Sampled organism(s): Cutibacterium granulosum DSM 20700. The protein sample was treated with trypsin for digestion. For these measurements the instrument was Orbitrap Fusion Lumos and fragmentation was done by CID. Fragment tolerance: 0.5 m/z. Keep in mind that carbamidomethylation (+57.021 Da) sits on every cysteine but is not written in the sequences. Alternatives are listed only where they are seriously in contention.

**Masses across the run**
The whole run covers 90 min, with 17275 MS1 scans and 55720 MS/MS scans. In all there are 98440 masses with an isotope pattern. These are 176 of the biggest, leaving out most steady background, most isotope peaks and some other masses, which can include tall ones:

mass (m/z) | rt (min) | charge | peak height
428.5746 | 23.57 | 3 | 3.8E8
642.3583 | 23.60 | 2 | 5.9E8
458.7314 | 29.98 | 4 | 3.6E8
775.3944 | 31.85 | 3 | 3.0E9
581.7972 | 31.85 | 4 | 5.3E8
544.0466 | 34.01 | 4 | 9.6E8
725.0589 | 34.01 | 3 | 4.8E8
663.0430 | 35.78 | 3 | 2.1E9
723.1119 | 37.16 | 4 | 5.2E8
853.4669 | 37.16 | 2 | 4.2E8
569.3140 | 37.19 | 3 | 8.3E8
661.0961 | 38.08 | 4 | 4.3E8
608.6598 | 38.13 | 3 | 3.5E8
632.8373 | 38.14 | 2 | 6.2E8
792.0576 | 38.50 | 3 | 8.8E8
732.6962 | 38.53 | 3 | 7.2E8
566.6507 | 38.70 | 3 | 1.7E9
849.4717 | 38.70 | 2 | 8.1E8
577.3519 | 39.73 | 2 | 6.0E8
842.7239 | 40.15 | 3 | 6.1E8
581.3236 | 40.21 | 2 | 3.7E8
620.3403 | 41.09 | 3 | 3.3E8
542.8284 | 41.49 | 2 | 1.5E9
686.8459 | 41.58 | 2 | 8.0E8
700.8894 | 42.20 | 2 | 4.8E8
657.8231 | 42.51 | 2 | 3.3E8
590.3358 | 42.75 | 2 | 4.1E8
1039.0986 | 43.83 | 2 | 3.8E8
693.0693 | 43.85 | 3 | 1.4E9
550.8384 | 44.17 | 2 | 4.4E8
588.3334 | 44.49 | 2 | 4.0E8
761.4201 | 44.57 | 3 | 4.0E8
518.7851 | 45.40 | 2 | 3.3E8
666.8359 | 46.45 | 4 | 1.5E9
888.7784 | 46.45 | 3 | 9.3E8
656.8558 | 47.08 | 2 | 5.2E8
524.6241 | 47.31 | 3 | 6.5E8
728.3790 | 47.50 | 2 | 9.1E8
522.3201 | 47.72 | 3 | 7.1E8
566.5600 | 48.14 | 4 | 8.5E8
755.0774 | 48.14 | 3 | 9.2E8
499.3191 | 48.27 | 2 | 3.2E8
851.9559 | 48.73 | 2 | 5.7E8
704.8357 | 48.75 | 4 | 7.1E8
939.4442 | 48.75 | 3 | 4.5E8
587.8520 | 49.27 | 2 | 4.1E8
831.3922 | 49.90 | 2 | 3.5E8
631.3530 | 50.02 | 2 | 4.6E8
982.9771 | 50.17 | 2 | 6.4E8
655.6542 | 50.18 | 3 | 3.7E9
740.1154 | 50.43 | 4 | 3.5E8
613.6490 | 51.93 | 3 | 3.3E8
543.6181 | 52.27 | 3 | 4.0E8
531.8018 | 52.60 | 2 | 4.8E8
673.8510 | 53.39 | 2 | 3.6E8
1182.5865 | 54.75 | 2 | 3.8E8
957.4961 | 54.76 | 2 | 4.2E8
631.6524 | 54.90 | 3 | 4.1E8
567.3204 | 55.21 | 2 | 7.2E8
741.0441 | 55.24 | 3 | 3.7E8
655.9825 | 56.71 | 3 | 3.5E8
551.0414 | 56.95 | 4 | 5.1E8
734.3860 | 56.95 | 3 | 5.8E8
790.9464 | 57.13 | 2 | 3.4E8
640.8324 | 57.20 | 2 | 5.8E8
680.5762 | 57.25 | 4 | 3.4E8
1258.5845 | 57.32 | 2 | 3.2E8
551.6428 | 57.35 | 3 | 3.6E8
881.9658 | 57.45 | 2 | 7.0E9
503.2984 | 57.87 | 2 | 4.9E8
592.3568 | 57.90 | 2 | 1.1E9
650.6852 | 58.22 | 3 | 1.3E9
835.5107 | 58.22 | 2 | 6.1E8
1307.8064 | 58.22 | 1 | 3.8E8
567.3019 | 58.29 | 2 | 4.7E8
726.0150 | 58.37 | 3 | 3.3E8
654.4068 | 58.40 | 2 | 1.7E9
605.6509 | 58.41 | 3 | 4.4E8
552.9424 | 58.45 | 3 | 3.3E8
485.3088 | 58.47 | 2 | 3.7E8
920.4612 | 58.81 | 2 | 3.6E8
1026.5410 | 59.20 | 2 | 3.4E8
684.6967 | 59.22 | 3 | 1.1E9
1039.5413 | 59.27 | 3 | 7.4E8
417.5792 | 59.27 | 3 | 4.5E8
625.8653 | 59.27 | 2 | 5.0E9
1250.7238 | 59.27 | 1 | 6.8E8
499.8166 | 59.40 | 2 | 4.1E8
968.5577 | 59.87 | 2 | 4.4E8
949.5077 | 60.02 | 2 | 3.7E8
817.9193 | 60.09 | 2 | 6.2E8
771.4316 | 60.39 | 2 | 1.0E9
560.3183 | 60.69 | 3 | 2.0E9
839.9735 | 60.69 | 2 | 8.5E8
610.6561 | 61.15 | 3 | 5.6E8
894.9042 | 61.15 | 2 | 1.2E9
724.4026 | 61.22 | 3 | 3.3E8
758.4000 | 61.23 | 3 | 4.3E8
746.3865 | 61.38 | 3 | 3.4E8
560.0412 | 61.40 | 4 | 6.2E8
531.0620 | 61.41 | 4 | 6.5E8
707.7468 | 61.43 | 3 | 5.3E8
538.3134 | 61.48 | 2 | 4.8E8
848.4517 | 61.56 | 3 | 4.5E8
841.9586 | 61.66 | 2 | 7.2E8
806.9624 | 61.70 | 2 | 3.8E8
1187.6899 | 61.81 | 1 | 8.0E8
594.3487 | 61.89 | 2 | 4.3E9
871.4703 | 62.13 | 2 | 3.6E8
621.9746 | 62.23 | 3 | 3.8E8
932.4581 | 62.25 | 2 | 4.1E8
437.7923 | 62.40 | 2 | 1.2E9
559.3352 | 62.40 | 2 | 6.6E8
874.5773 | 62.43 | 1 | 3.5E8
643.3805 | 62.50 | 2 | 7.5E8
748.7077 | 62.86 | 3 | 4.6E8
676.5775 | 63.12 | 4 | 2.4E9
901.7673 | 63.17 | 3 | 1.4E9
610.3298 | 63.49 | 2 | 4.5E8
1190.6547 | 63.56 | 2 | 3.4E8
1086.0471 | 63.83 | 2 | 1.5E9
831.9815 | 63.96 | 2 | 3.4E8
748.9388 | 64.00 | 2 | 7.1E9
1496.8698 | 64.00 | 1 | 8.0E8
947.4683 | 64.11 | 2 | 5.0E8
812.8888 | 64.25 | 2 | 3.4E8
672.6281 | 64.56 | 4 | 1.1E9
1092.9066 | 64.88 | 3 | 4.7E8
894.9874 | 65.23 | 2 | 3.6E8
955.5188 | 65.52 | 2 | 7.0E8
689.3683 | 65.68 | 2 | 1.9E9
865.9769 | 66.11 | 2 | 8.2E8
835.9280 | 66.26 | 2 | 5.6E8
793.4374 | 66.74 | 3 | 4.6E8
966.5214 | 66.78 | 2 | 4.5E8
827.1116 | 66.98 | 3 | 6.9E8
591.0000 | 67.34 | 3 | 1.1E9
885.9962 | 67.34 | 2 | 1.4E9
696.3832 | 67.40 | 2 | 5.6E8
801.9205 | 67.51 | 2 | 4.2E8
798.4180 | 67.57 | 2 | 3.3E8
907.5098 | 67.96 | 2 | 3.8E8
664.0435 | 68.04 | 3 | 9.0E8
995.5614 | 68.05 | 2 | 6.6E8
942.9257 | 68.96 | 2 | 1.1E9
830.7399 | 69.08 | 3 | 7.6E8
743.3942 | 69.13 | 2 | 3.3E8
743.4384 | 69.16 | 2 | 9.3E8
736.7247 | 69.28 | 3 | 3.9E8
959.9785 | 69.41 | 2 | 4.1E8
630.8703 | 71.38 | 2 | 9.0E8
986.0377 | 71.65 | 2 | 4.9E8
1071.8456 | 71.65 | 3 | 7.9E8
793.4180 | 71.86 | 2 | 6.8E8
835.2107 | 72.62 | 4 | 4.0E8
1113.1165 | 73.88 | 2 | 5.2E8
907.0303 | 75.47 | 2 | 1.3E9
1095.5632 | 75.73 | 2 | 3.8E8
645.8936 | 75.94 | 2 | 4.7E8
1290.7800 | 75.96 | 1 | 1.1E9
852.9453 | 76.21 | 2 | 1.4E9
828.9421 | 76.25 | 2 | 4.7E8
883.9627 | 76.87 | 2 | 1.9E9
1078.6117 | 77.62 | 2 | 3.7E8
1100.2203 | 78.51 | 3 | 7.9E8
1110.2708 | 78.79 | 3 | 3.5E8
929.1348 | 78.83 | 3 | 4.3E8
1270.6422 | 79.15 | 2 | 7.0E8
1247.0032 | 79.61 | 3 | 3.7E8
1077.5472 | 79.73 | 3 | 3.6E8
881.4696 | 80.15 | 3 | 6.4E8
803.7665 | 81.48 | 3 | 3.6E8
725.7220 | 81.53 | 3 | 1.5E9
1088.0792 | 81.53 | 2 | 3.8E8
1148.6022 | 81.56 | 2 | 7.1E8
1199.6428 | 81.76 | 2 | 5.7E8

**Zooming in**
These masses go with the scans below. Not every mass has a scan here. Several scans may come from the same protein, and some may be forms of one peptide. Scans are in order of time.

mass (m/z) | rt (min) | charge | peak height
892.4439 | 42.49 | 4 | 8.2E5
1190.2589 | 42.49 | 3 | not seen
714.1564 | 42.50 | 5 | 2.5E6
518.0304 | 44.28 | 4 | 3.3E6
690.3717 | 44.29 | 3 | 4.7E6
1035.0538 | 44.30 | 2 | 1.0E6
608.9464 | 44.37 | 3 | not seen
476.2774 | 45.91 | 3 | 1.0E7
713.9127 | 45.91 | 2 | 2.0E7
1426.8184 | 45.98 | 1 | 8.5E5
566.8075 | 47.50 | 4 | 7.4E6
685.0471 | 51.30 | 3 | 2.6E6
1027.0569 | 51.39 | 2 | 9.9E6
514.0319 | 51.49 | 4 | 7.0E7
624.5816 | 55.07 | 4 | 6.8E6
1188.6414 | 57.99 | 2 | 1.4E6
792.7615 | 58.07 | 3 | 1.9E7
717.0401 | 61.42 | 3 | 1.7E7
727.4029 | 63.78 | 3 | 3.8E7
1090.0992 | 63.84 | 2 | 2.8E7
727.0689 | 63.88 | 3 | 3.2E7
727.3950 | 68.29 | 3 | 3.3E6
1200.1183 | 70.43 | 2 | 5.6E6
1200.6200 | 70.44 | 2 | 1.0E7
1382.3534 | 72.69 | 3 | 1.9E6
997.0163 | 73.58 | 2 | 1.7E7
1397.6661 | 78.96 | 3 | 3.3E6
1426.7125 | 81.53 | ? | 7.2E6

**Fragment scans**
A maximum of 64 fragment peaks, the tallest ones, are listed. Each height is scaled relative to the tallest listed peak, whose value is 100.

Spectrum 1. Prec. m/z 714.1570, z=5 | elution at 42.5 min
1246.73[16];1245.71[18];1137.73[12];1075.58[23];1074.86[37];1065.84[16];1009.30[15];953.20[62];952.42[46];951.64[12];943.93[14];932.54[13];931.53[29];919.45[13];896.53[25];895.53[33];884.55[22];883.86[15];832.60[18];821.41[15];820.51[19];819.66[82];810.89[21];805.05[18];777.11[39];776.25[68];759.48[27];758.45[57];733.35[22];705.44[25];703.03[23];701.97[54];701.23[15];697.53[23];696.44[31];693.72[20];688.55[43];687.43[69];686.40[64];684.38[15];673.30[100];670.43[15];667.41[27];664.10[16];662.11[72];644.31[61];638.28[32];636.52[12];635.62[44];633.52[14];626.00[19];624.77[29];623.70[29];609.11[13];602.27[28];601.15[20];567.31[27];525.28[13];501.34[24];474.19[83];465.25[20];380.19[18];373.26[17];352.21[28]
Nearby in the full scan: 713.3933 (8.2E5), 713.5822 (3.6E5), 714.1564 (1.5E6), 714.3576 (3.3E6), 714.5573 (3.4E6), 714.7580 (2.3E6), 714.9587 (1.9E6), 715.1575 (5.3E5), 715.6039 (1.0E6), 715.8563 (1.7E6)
Shortlist:
* LTHIHLTDGSGSFRDEHLMPGQGGQHAWQVVR (confident)
Peak annotations: b3 at 352.21 | y3 at 373.26 | b4 at 465.25 | y4 at 501.34 | b5 at 602.27 | y11^2 at 633.52 | b17^3 at 635.62 | y17^3 at 644.31 | y12^2 at 662.11 | y5-NH3 at 670.43 | b18^3 at 673.30 | y5 at 687.43 | y6 at 758.45 | y6 13C at 759.48 | b15^2 at 819.66 | y15^2 at 832.60 | b16^2 at 883.86 | y7 at 895.53 | b8 at 931.53 | b8 13C at 932.54 | b17^2 at 952.42 | b18^2 at 1009.30 | b19^2 at 1074.86 | b10 at 1075.58 | y10 at 1137.73

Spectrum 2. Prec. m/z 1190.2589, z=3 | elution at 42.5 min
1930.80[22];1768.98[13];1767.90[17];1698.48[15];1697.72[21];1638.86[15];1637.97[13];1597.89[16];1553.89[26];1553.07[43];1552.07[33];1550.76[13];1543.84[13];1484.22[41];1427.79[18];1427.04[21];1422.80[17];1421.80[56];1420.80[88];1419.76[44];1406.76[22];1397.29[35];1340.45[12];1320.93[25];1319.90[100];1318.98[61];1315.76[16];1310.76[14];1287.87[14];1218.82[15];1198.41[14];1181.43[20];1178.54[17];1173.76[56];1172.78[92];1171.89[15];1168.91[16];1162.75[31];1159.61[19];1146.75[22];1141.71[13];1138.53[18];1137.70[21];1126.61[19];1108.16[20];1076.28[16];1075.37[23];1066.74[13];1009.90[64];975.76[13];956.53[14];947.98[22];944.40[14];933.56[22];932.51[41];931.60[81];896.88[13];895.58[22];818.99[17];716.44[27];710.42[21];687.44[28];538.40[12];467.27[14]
Shortlist:
* LTHIHLTDGSGSFRDEHLMPGQGGQHAWQVVR picked at isotope +2 (probable)
Peak annotations: b10^2 at 538.40 | y5 at 687.44 | y13^2 at 710.42 | y7 at 895.58 | b8 at 931.60 | b8 13C at 932.51 | y17-H2O^2 at 956.53 | y10 at 1137.70 | y10 13C at 1138.53 | y24^2 at 1318.98 | y13 at 1419.76 | y26^2 at 1427.04 | y14 at 1550.76 | y28^2 at 1552.07 | b29^2 at 1597.89 | b15 at 1637.97

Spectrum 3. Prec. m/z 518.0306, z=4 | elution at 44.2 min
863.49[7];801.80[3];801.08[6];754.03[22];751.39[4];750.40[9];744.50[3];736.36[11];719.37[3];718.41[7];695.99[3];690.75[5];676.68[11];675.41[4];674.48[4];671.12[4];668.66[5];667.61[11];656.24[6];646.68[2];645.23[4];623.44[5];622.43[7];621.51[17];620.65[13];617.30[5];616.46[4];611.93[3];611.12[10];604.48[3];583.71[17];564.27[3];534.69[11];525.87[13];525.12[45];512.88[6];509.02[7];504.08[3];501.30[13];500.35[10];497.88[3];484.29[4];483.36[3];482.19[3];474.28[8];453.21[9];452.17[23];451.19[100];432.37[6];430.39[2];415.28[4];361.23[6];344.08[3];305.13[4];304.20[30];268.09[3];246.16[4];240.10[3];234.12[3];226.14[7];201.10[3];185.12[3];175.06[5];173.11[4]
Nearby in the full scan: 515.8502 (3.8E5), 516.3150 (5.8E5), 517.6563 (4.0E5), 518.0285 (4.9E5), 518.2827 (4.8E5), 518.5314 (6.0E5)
Shortlist:
* LAIRPQHLQYLDGLM(+15.99)ER (confident)
Peak annotations: y1 at 175.06 | b2 at 185.12 | y2 at 304.20 | y3 at 451.19 | y3 13C at 452.17 | y4 at 564.27 | b10^2 at 611.12 | y5 at 621.51 | y5 13C at 622.43 | b11^2 at 667.61 | y11^2 at 695.99 | y6 at 736.36

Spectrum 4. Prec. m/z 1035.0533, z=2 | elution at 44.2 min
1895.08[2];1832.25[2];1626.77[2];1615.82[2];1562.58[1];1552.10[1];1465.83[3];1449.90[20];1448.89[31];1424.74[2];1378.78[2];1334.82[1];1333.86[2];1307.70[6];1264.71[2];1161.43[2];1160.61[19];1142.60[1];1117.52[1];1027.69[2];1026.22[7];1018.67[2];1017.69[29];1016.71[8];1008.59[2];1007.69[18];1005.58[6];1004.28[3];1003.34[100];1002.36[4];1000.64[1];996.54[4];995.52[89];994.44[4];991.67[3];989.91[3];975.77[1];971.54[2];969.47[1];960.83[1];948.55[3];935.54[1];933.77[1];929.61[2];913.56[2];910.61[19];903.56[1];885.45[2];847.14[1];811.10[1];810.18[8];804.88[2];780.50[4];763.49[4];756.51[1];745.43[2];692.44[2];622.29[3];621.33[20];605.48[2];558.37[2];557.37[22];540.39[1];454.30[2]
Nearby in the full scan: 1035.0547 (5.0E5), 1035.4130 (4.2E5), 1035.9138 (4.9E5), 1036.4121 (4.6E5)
Shortlist:
* LAIRPQHLQYLDGLM(+15.99)ER (probable)
Peak annotations: y5 at 621.33 | y5 13C at 622.29 | b14^2 at 810.18 | b8 at 929.61 | y8-H2O at 994.44 | y8-NH3 at 995.52 | y8-NH3 13C at 996.54 | parent-H2O^2 at 1026.22 | b11 at 1333.86 | b11 13C at 1334.82 | b12 at 1448.89 | b12 13C at 1449.90 | y13 at 1615.82

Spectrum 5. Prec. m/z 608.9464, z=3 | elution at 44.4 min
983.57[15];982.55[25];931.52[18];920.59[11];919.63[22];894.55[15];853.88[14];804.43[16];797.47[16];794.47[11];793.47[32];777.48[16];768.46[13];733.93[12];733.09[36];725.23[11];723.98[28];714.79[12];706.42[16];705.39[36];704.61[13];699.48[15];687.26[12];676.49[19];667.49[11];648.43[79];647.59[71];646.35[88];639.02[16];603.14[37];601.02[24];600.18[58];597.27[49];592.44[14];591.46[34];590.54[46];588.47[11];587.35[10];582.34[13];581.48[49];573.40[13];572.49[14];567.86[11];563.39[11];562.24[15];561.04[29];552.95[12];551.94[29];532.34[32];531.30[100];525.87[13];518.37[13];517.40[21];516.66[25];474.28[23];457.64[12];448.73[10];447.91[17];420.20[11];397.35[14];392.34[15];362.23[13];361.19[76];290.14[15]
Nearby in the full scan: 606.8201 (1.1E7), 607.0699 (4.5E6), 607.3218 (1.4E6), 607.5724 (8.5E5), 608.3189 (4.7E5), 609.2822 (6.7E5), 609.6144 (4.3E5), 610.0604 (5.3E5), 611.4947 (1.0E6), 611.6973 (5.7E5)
Shortlist:
* MTHFSTPETFDGIADR (confident)
Peak annotations: y2 at 290.14 | y3 at 361.19 | y3 13C at 362.23 | y7^2 at 397.35 | y8^2 at 447.91 | y4 at 474.28 | b9^2 at 516.66 | y5 at 531.30 | y5 13C at 532.34 | y10^2 at 561.04 | b10-H2O^2 at 581.48 | b10^2 at 590.54 | parent-H2O^3 at 603.14 | y6 at 646.35 | b12-H2O^2 at 667.49 | b12^2 at 676.49 | b6 at 705.39 | b6 13C at 706.42 | b13-H2O^2 at 723.98 | b13^2 at 733.09 | b14^2 at 768.46 | y7 at 793.47 | y7 13C at 794.47 | y8 at 894.55 | b8 at 931.52

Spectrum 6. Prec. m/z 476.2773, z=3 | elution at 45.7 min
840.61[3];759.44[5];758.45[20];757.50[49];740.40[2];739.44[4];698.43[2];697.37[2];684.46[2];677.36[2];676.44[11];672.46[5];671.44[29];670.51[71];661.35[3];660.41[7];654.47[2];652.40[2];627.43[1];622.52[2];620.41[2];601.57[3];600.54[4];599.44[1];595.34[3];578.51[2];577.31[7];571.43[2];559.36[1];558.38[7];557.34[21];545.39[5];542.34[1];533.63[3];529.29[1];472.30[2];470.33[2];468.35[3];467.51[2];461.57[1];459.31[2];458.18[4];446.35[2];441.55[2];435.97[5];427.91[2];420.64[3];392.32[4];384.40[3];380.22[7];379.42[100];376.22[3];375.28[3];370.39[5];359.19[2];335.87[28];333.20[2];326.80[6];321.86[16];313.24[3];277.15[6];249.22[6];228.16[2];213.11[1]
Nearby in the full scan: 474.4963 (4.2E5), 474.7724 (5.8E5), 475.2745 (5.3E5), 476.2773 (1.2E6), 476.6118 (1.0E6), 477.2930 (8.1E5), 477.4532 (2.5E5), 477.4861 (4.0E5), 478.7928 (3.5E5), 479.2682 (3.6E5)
Shortlist:
* VKVTEIPDGLLDK (confident)
Peak annotations: y6-H2O^2 at 321.86 | b6^2 at 335.87 | y3 at 375.28 | y7^2 at 379.42 | b7^2 at 384.40 | y8^2 at 435.97 | y5 at 545.39 | b5 at 557.34 | b5 13C at 558.38 | y11^2 at 600.54 | y6 at 660.41 | y6 13C at 661.35 | b6 at 670.51 | b6 13C at 671.44 | y7 at 757.50 | y7 13C at 758.45

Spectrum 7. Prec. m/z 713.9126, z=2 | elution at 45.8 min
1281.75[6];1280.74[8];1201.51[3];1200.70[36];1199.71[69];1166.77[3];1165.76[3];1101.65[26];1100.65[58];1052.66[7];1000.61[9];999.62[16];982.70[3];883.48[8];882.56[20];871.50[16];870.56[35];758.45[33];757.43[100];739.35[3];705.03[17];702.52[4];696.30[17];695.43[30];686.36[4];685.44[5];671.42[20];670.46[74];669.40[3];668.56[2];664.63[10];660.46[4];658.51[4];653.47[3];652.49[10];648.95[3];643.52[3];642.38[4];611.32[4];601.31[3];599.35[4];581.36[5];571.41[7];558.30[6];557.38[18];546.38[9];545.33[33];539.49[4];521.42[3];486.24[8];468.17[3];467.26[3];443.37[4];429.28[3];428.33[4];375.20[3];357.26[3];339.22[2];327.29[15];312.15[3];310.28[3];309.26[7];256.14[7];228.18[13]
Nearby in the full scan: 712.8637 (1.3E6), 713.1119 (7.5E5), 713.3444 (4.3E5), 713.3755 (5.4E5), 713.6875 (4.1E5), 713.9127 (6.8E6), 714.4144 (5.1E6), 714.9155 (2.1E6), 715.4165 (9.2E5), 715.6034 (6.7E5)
The same neutral mass as scan 6, in a different charge state and at about the same time. The peaks in common include that scan's b5, b6, y3, y5, y6 and y7.
Shortlist:
* VKVTEIPDGLLDK (confident)
Peak annotations: b2 at 228.18 | b3-H2O at 309.26 | b3 at 327.29 | y3-H2O at 357.26 | y3 at 375.20 | b4 at 428.33 | b5-H2O at 539.49 | y5 at 545.33 | y5 13C at 546.38 | b5 at 557.38 | b5 13C at 558.30 | y6-H2O at 642.38 | b6-H2O at 652.49 | y6 at 660.46 | y12^2 at 664.63 | b6 at 670.46 | b6 13C at 671.42 | parent-H2O^2 at 705.03 | y7-H2O at 739.35 | y7 at 757.43 | y7 13C at 758.45 | y8 at 870.56 | y8 13C at 871.50 | b8 at 882.56 | b8 13C at 883.48 | y9 at 999.62 | y9 13C at 1000.61 | b10 at 1052.66 | y10 at 1100.65 | y10 13C at 1101.65 | b11 at 1165.76 | y11 at 1199.71 | y11 13C at 1200.70 | b12 at 1280.74 | b12 13C at 1281.75

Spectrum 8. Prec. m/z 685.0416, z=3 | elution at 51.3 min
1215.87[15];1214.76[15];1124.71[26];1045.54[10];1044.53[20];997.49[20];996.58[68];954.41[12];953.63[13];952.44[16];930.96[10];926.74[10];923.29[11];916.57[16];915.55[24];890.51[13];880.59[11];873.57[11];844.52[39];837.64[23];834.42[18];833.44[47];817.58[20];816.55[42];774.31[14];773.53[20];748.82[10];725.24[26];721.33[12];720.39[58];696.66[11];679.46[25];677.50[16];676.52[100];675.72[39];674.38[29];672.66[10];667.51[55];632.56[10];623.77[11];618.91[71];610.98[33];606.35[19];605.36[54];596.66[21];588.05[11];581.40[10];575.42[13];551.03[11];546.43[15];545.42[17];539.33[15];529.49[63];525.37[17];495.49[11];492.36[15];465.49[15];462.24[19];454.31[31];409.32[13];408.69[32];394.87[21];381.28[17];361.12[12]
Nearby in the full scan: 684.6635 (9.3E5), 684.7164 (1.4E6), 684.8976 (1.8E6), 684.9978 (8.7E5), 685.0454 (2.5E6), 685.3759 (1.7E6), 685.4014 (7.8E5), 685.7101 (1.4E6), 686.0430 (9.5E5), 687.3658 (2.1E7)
Against scan 3, this peptide measures about 15.99 Da lighter. Recurring here: that scan's b10^2 and b11^2. Shifted by that mass: that scan's y5 to 605.36, y6 to 720.39.
Shortlist:
* LAIRPQHLQYLDGLMER (confident)
Peak annotations: b7^2 at 408.69 | b4 at 454.31 | b8^2 at 465.49 | b9^2 at 529.49 | y5 at 605.36 | y5 13C at 606.35 | b10^2 at 610.98 | b11^2 at 667.51 | b6 at 679.46 | y6 at 720.39 | y6 13C at 721.33 | b12^2 at 725.24 | b7 at 816.55 | b7 13C at 817.58 | y7 at 833.44 | y7 13C at 834.42 | y8 at 996.58 | y8 13C at 997.49 | y9 at 1124.71

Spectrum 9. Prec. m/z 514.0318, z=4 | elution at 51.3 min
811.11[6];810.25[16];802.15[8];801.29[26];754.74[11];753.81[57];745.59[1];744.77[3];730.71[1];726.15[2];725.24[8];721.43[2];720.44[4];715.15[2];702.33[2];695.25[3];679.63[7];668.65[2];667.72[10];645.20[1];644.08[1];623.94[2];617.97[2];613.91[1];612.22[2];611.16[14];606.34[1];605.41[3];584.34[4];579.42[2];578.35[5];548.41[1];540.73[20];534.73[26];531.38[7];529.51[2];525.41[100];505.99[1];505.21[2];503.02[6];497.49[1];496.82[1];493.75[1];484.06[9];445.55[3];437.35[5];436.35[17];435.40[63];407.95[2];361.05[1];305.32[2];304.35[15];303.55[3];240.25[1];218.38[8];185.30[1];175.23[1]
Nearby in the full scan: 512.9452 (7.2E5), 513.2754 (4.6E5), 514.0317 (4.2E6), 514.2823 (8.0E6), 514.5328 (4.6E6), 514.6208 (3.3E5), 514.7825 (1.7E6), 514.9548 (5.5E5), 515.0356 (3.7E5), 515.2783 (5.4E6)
The same neutral mass as scan 8, at another charge and at about the same time. Shared peaks include that scan's b6, b9^2, b10^2, b11^2, b12^2, y5 and y6.
Shortlist:
* LAIRPQHLQYLDGLMER (confident)
Peak annotations: y3^2 at 218.38 | y5^2 at 303.55 | y2 at 304.35 | y3 at 435.40 | y3 13C at 436.35 | b12^3 at 484.06 | b9^2 at 529.51 | y4-NH3 at 531.38 | b14^3 at 540.73 | y5 at 605.41 | y5 13C at 606.34 | b10^2 at 611.16 | b11^2 at 667.72 | b6 at 679.63 | y6 at 720.44 | y6 13C at 721.43 | b12^2 at 725.24 | b13^2 at 753.81 | b14^2 at 810.25

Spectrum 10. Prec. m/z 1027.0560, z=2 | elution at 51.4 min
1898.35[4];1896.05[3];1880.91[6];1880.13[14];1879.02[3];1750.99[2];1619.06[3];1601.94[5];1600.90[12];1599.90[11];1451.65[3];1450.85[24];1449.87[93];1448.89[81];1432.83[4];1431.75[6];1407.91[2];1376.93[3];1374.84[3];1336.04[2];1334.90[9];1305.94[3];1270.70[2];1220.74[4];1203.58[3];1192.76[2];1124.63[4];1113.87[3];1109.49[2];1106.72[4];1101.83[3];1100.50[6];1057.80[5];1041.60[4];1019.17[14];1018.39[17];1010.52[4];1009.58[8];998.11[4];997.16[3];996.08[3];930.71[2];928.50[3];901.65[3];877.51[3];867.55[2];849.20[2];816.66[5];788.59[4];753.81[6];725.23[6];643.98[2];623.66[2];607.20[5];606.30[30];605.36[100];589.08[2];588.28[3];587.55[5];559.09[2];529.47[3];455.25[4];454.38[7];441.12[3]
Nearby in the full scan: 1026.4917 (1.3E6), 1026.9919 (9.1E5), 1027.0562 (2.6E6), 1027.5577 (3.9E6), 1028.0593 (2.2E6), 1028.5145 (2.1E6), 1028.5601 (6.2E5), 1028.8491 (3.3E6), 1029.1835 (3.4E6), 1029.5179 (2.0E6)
The same neutral mass as scan 8, in a different charge state and at about the same time. Shared peaks include that scan's b4, b7, y5 and y9.
Shortlist:
* LAIRPQHLQYLDGLMER (confident)
Peak annotations: b4 at 454.38 | y5-NH3 at 588.28 | y5 at 605.36 | y5 13C at 606.30 | a7 at 788.59 | b7 at 816.66 | a8 at 901.65 | parent-H2O^2 at 1018.39 | b9 at 1057.80 | y9-H2O at 1106.72 | y9 at 1124.63 | a10 at 1192.76 | b10 at 1220.74 | a11 at 1305.94 | y11 at 1374.84 | b12 at 1448.89 | y13 at 1599.90 | b14-H2O at 1600.90 | b14 at 1619.06 | b16 at 1879.02

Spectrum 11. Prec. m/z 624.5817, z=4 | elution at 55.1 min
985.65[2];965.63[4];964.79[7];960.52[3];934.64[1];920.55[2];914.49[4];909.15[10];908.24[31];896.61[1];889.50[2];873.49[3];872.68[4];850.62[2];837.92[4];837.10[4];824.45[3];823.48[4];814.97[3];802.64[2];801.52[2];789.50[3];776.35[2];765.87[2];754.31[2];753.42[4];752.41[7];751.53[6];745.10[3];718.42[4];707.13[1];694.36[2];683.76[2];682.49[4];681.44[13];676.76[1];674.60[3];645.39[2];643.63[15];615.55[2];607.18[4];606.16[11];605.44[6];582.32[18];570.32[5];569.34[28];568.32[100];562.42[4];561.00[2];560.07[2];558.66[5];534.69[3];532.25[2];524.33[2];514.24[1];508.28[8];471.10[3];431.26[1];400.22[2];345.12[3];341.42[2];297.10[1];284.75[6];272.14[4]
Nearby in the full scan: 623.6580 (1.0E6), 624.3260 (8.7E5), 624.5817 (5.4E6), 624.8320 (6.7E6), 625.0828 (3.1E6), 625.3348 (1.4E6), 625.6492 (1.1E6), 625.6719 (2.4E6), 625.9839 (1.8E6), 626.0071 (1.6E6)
Shortlist: no confident match

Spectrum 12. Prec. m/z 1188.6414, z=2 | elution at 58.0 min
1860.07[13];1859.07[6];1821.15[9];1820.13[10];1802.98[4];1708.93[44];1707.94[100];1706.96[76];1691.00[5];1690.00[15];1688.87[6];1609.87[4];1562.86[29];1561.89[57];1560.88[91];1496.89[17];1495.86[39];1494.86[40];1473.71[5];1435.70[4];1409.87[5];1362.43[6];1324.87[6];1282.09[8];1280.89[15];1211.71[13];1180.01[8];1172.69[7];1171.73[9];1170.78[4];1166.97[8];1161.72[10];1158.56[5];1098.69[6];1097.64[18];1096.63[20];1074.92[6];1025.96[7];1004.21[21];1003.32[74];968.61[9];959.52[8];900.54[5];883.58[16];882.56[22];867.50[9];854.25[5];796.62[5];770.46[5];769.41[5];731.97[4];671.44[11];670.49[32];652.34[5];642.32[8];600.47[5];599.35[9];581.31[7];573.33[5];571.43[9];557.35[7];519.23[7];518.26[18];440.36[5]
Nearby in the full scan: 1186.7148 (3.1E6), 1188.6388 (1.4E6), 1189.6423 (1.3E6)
Against scan 7, the neutral mass is about 949.46 Da heavier. Shared peaks include scan 7's b5, b6, b8 and b12. Moved by the same mass: scan 7's y3 to 1324.87 (y11 here), y5 to 1494.86 (y13 here), y6 to 1609.87 (y14 here), y7 to 1706.96 (y15 here), y8 to 1820.13 (y16 here).
Shortlist:
* VKVTEIPDGLLDKTAYDELTR (confident)
Peak annotations: y4 at 518.26 | y4 13C at 519.23 | b5 at 557.35 | b6-H2O at 652.34 | b6 at 670.49 | b6 13C at 671.44 | y15^2 at 854.25 | y7 at 867.50 | b8 at 882.56 | y8 at 968.61 | y9 at 1096.63 | parent-H2O^2 at 1180.01 | y10 at 1211.71 | b12 at 1280.89 | b12 13C at 1282.09 | y11 at 1324.87 | y13 at 1494.86 | y13 13C at 1495.86 | y14 at 1609.87 | y15-H2O at 1688.87 | y15-NH3 at 1690.00 | y15-NH3 13C at 1691.00 | y15 at 1706.96 | y15 13C at 1707.94 | y16-NH3 at 1802.98 | y16 at 1820.13 | y16 13C at 1821.15 | b17 at 1859.07

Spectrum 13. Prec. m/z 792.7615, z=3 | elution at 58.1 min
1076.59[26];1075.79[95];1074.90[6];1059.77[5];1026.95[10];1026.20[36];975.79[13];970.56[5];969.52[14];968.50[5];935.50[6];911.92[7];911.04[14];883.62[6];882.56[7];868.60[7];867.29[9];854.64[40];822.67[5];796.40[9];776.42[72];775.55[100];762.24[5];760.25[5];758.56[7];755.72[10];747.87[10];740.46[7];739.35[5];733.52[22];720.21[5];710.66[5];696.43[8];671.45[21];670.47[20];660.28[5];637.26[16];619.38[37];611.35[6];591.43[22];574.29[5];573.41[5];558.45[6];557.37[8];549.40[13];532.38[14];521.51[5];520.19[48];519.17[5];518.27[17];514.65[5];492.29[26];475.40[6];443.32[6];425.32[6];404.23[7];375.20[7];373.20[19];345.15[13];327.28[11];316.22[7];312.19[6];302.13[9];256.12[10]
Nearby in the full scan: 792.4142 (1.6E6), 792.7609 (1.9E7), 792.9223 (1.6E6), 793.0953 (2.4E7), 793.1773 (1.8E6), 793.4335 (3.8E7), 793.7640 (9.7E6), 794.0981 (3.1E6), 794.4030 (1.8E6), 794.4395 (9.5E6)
Same neutral mass as scan 12, in a different charge state and at about the same time. Recurring here: that scan's b5, b6, b8, y4, y7 and y8.
Shortlist:
* VKVTEIPDGLLDKTAYDELTR (probable)
Peak annotations: b3 at 327.28 | y4 at 518.27 | y4 13C at 519.17 | b5 at 557.37 | b6 at 670.47 | y13^2 at 747.87 | b14^2 at 755.72 | y6 at 796.40 | y7 at 867.29 | b8 at 882.56 | y8 at 968.50

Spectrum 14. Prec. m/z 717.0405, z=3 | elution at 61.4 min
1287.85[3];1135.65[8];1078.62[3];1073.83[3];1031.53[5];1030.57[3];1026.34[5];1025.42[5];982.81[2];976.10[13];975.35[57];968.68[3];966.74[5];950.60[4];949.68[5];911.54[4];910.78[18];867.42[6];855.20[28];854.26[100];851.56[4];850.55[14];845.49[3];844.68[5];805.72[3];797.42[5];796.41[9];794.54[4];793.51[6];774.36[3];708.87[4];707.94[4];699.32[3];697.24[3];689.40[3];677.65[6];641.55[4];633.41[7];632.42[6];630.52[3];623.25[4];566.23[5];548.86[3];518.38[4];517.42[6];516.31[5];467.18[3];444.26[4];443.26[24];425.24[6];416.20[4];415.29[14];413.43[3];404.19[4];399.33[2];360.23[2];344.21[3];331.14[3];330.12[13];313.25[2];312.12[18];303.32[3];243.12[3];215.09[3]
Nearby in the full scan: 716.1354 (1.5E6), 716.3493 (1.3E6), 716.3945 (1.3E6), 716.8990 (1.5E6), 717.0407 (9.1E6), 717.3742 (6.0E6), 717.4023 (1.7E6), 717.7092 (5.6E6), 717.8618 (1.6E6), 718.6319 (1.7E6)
Relative to scan 13, this peptide measures about 227.16 Da lighter. Shared peaks include scan 13's y6 and y7. Moved by the same mass: scan 13's b5 to 330.12 (b3 here), b6 to 443.26 (b4 here).
Shortlist:
* VTEIPDGLLDKTAYDELTR (confident)
Peak annotations: b3-H2O at 312.12 | b3 at 330.12 | a4 at 415.29 | b4-H2O at 425.24 | b4 at 443.26 | b4 13C at 444.26 | y9^2 at 548.86 | y6 at 796.41 | y15^2 at 854.26 | y7 at 867.42 | y16^2 at 910.78 | y17^2 at 975.35

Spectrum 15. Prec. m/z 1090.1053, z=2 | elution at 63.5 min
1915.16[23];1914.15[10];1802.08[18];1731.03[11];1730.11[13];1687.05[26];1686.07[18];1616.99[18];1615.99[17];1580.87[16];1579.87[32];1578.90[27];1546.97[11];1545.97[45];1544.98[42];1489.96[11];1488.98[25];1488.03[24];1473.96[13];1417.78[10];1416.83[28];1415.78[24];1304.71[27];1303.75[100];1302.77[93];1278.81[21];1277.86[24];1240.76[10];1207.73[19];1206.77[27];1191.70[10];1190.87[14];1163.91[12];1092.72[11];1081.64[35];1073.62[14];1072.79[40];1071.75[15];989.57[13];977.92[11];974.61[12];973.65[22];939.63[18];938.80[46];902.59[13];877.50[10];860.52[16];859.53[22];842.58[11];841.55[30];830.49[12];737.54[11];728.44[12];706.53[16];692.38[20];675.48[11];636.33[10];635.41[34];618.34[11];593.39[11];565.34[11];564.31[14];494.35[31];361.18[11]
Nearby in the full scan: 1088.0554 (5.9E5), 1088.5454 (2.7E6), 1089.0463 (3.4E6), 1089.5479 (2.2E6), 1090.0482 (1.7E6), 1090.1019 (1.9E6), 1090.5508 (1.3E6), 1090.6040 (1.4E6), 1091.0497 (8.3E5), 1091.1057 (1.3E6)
Shortlist:
* HQLANAGPLADGTGAVLVYLAK (probable)
Peak annotations: y4 at 494.35 | b5 at 564.31 | y5 at 593.39 | b6-NH3 at 618.34 | b6 at 635.41 | b6 13C at 636.33 | b7-NH3 at 675.48 | b7 at 692.38 | y6 at 706.53 | b16^2 at 737.54 | y8-NH3 at 859.53 | b9 at 902.59 | b10 at 973.65 | b10 13C at 974.61 | y12 at 1206.77 | y12 13C at 1207.73 | y13 at 1277.86 | y13 13C at 1278.81 | b14 at 1303.75 | b14 13C at 1304.71 | b16 at 1473.96 | y15 at 1488.03 | y15 13C at 1488.98 | y16 at 1544.98 | y16 13C at 1545.97 | y17 at 1615.99 | y17 13C at 1616.99 | b18 at 1686.07 | y18 at 1730.11 | y18 13C at 1731.03 | y20 at 1914.15

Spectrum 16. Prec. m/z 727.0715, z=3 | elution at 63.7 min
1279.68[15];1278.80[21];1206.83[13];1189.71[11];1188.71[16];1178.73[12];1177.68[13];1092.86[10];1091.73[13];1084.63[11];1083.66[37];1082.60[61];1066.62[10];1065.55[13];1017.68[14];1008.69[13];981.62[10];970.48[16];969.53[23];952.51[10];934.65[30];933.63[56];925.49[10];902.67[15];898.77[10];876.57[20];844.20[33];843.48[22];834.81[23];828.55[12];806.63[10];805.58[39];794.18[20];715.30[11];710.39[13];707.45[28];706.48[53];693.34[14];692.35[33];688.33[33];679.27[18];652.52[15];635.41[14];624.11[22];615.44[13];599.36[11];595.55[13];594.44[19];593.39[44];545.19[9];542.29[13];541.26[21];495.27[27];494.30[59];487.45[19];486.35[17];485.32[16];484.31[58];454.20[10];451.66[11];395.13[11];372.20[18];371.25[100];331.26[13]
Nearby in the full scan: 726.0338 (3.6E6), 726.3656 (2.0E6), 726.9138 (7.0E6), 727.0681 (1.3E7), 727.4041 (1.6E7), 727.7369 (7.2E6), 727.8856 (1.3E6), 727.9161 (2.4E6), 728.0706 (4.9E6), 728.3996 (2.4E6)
The same neutral mass as scan 15, at another charge and at about the same time. The peaks in common include scan 15's b6, b7, y4, y5, y6 and y12.
Shortlist:
* HQLANAGPLADGTGAVLVYLAK (confident)
Peak annotations: y3 at 331.26 | b10^2 at 487.45 | y4 at 494.30 | y4 13C at 495.27 | y5 at 593.39 | y5 13C at 594.44 | b13^2 at 624.11 | b6 at 635.41 | b14^2 at 652.52 | b15^2 at 688.33 | b7 at 692.35 | b7 13C at 693.34 | y6 at 706.48 | y6 13C at 707.45 | b17^2 at 794.18 | y7 at 805.58 | y7 13C at 806.63 | b18^2 at 843.48 | y8 at 876.57 | y9 at 933.63 | y9 13C at 934.65 | b20^2 at 981.62 | y11 at 1091.73 | y11 13C at 1092.86 | y12-H2O at 1188.71 | y12-H2O 13C at 1189.71 | y12 at 1206.83

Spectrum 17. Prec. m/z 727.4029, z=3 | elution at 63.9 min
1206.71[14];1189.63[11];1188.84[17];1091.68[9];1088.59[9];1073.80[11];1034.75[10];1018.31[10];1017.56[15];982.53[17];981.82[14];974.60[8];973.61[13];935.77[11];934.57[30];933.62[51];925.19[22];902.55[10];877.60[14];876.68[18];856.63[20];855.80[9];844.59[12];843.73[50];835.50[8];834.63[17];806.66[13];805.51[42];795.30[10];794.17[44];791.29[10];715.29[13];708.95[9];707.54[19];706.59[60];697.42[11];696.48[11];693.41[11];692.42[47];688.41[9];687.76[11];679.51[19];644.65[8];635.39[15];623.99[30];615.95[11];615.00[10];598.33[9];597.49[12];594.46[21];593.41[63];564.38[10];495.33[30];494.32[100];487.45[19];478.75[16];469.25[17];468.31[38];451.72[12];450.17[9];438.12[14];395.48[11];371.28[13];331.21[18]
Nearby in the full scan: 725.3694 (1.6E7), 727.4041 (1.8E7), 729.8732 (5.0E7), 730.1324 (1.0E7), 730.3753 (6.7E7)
Shortlist:
* HQLANAGPLADGTGAVLVYLAK picked at isotope +1 (confident)
Peak annotations: y3 at 331.21 | b8^2 at 395.48 | b10^2 at 487.45 | y4 at 494.32 | y4 13C at 495.33 | b5 at 564.38 | y5 at 593.41 | y5 13C at 594.46 | b13-H2O^2 at 615.00 | b13^2 at 623.99 | b6 at 635.39 | b7 at 692.42 | b7 13C at 693.41 | y6 at 706.59 | y6 13C at 707.54 | b17^2 at 794.17 | y7 at 805.51 | y7 13C at 806.66 | b18-H2O^2 at 834.63 | b18^2 at 843.73 | y8 at 876.68 | b9 at 902.55 | b19^2 at 925.19 | y9 at 933.62 | y9 13C at 934.57 | b10 at 973.61 | b10 13C at 974.60 | b20^2 at 981.82 | y10 at 1034.75 | b11 at 1088.59 | y11 at 1091.68 | y12 at 1206.71

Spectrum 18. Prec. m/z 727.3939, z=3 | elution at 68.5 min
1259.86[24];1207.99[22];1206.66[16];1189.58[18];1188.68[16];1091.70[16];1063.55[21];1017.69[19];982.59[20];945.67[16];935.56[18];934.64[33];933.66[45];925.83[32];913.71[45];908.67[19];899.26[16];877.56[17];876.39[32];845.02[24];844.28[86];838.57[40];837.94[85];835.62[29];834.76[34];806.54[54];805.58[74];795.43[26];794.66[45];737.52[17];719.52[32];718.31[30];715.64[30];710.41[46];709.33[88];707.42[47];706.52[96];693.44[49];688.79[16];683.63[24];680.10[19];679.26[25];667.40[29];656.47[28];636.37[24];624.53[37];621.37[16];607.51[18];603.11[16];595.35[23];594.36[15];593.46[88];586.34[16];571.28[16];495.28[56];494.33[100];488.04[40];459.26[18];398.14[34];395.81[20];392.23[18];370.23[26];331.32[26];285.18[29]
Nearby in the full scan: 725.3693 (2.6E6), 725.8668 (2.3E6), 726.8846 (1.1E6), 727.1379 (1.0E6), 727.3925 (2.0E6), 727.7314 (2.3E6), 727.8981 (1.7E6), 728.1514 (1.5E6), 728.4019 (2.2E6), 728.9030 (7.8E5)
Relative to scan 15, the neutral mass is about 0.96 Da heavier. Shared peaks include that scan's y4, y5, y6 and y12.
Shortlist:
* HQLAN(+0.98)AGPLADGTGAVLVYLAK (possible)
* HQ(+0.98)LANAGPLADGTGAVLVYLAK (possible)
Peak annotations, taking the likeliest candidate: y3 at 331.32 | b8^2 at 395.81 | b10^2 at 488.04 | y4 at 494.33 | y5 at 593.46 | y5 13C at 594.36 | b13^2 at 624.53 | b6 at 636.37 | b15^2 at 688.79 | b7 at 693.44 | y6 at 706.52 | y6 13C at 707.42 | b17^2 at 794.66 | y7 at 805.58 | b18^2 at 844.28 | b19^2 at 925.83 | y9 at 933.66 | y9 13C at 934.64 | b21^2 or y10-NH3 at 1017.69 | y11 at 1091.70 | y12-H2O at 1188.68 | y12 at 1206.66

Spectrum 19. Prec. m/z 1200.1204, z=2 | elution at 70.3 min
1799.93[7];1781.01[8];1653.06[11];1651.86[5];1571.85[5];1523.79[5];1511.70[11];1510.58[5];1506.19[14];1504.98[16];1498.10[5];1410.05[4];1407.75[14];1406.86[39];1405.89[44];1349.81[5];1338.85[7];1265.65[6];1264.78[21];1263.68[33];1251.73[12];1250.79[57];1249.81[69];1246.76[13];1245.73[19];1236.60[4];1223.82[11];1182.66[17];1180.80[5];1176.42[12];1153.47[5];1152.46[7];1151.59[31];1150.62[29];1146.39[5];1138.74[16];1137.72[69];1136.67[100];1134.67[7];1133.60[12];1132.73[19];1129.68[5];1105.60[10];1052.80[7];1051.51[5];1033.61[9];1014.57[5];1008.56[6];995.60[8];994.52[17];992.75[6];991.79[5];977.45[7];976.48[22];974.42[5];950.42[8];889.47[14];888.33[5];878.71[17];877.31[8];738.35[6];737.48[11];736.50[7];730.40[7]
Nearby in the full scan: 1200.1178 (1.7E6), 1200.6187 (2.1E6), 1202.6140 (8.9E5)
Shortlist:
* SAAGQFGEFVGVLPNTSSNYLIK (probable)
Peak annotations: b8-H2O at 730.40 | y6 at 737.48 | y6 13C at 738.35 | b9-H2O at 877.31 | b10-H2O at 976.48 | b10 at 994.52 | b10 13C at 995.60 | b11-H2O at 1033.61 | b11 at 1051.51 | y10 at 1136.67 | y10 13C at 1137.72 | b12 at 1150.62 | b13-H2O at 1245.73 | b13-H2O 13C at 1246.76 | y11 at 1249.81 | y11 13C at 1250.79 | b13 at 1263.68 | b13 13C at 1264.78 | y13 at 1405.89 | y13 13C at 1406.86 | y14 at 1504.98 | y15 at 1651.86 | y16 at 1781.01

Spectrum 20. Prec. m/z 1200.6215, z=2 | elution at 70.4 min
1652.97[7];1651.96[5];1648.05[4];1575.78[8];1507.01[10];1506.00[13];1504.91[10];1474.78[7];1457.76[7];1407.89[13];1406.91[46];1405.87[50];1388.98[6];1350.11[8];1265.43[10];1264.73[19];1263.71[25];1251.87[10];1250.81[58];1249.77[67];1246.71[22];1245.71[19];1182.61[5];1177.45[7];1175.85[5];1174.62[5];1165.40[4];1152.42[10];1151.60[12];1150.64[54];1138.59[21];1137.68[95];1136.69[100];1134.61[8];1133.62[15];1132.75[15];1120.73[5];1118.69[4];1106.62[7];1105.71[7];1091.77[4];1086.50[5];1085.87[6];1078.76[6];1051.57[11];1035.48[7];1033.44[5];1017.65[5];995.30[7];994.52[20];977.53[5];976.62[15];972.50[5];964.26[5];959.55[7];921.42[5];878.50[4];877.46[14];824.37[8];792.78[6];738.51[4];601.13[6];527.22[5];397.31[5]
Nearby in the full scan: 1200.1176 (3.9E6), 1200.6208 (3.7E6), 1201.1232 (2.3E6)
Shortlist:
* SAAGQFGEFVGVLPNTSSNYLIK picked at isotope +1 (probable)
Peak annotations: b5-H2O at 397.31 | b9-H2O at 877.46 | b10-H2O at 976.62 | b10 at 994.52 | b11 at 1051.57 | y20^2 at 1085.87 | y10-H2O at 1118.69 | b12-H2O at 1132.75 | y10 at 1136.69 | b12 at 1150.64 | b12 13C at 1151.60 | b13-H2O at 1245.71 | b13-NH3 at 1246.71 | y11 at 1249.77 | y11 13C at 1250.81 | b13 at 1263.71 | b13 13C at 1264.73 | y13 at 1405.87 | y13 13C at 1406.91 | b15-NH3 at 1457.76 | b15 at 1474.78 | y14 at 1504.91 | b16 at 1575.78 | y15 at 1651.96 | y15 13C at 1652.97

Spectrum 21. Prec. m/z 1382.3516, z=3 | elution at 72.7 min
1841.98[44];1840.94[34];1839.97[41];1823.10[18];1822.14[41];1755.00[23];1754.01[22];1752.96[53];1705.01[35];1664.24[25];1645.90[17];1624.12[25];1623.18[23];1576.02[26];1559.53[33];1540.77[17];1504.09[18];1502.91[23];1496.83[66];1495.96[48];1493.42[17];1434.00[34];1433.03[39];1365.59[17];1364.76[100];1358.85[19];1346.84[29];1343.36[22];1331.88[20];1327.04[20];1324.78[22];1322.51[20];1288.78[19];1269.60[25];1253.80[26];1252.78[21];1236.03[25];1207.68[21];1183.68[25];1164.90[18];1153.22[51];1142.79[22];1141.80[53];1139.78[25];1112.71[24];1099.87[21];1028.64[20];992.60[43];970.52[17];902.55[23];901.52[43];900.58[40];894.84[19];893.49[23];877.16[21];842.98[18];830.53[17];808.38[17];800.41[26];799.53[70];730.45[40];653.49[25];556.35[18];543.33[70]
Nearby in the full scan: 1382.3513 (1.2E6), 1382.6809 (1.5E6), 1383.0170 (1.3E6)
Shortlist: unidentified

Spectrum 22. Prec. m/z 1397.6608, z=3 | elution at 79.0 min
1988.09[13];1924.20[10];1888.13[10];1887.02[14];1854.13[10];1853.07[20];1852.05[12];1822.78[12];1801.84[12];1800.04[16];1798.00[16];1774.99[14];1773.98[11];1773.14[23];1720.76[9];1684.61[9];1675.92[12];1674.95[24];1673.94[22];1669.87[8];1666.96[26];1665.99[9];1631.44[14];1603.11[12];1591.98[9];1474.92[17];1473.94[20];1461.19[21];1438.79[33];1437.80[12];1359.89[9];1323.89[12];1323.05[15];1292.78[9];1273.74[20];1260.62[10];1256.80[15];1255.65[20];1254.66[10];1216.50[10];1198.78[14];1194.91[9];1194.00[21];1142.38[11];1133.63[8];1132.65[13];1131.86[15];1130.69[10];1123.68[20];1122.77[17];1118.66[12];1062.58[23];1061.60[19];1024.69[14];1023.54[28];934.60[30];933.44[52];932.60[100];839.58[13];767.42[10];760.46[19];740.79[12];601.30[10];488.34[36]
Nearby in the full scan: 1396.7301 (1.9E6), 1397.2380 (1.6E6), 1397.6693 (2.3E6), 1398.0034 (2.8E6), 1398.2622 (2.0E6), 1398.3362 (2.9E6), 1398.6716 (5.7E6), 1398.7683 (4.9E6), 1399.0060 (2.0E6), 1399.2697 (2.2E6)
Shortlist: unidentified

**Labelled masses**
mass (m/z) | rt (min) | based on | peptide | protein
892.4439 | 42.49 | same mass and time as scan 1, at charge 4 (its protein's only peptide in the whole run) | LTHIHLTDGSGSFRDEHLMPGQGGQHAWQVVR | AP endonuclease, family 2 (U1GF42) (rests on one peptide)
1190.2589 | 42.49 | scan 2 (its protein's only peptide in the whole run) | LTHIHLTDGSGSFRDEHLMPGQGGQHAWQVVR picked at isotope +2 | AP endonuclease, family 2 (U1GF42) (rests on one peptide)
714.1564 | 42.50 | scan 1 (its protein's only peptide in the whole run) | LTHIHLTDGSGSFRDEHLMPGQGGQHAWQVVR | AP endonuclease, family 2 (U1GF42) (rests on one peptide)
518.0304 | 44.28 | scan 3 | LAIRPQHLQYLDGLM(+15.99)ER | YCII-related domain-containing protein (U1F166)
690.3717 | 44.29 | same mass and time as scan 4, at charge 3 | LAIRPQHLQYLDGLM(+15.99)ER | YCII-related domain-containing protein (U1F166)
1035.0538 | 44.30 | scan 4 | LAIRPQHLQYLDGLM(+15.99)ER | YCII-related domain-containing protein (U1F166)
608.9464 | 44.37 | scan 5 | MTHFSTPETFDGIADR | Signal peptidase I (U1F7R4)
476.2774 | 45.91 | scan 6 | VKVTEIPDGLLDK | gcvH
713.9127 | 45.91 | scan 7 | VKVTEIPDGLLDK | gcvH
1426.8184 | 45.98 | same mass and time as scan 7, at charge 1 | VKVTEIPDGLLDK | gcvH
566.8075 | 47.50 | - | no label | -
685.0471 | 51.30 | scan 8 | LAIRPQHLQYLDGLMER | YCII-related domain-containing protein (U1F166)
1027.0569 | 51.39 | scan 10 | LAIRPQHLQYLDGLMER | YCII-related domain-containing protein (U1F166)
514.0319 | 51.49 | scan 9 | LAIRPQHLQYLDGLMER | YCII-related domain-containing protein (U1F166)
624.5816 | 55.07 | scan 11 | no label | -
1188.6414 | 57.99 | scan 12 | VKVTEIPDGLLDKTAYDELTR | gcvH
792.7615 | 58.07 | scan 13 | VKVTEIPDGLLDKTAYDELTR | gcvH
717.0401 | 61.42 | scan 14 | VTEIPDGLLDKTAYDELTR | gcvH
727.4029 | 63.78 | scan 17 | HQLANAGPLADGTGAVLVYLAK picked at isotope +1 | YCII-related domain-containing protein (U1F166)
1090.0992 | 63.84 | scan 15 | HQLANAGPLADGTGAVLVYLAK | YCII-related domain-containing protein (U1F166)
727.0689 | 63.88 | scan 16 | HQLANAGPLADGTGAVLVYLAK | YCII-related domain-containing protein (U1F166)
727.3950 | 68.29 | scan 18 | HQLAN(+0.98)AGPLADGTGAVLVYLAK (site uncertain) | YCII-related domain-containing protein (U1F166)
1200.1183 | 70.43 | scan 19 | SAAGQFGEFVGVLPNTSSNYLIK | Signal peptidase I (U1F7R4)
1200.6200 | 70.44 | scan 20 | SAAGQFGEFVGVLPNTSSNYLIK picked at isotope +1 | Signal peptidase I (U1F7R4)
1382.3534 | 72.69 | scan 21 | no label | -
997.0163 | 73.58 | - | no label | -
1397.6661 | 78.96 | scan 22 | no label | -
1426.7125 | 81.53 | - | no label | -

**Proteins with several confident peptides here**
- Scans 3, 4, 8, 9, 10, 15, 16, 17 and 18: 2 peptides of YCII-related domain-containing protein (H641_02653, U1F166). These scans cover residues 19-57 of its 90 residues.
- Scans 5, 19 and 20: 2 peptides of Signal peptidase I (H641_08500, U1F7R4). These scans cover residues 106-128 and 235-250 of its 268 residues.
- Scans 6, 7, 12, 13 and 14: 3 peptides of Glycine cleavage system H protein (gcvH, A0A9X5LUX4). These scans cover residues 102-122 of its 124 residues.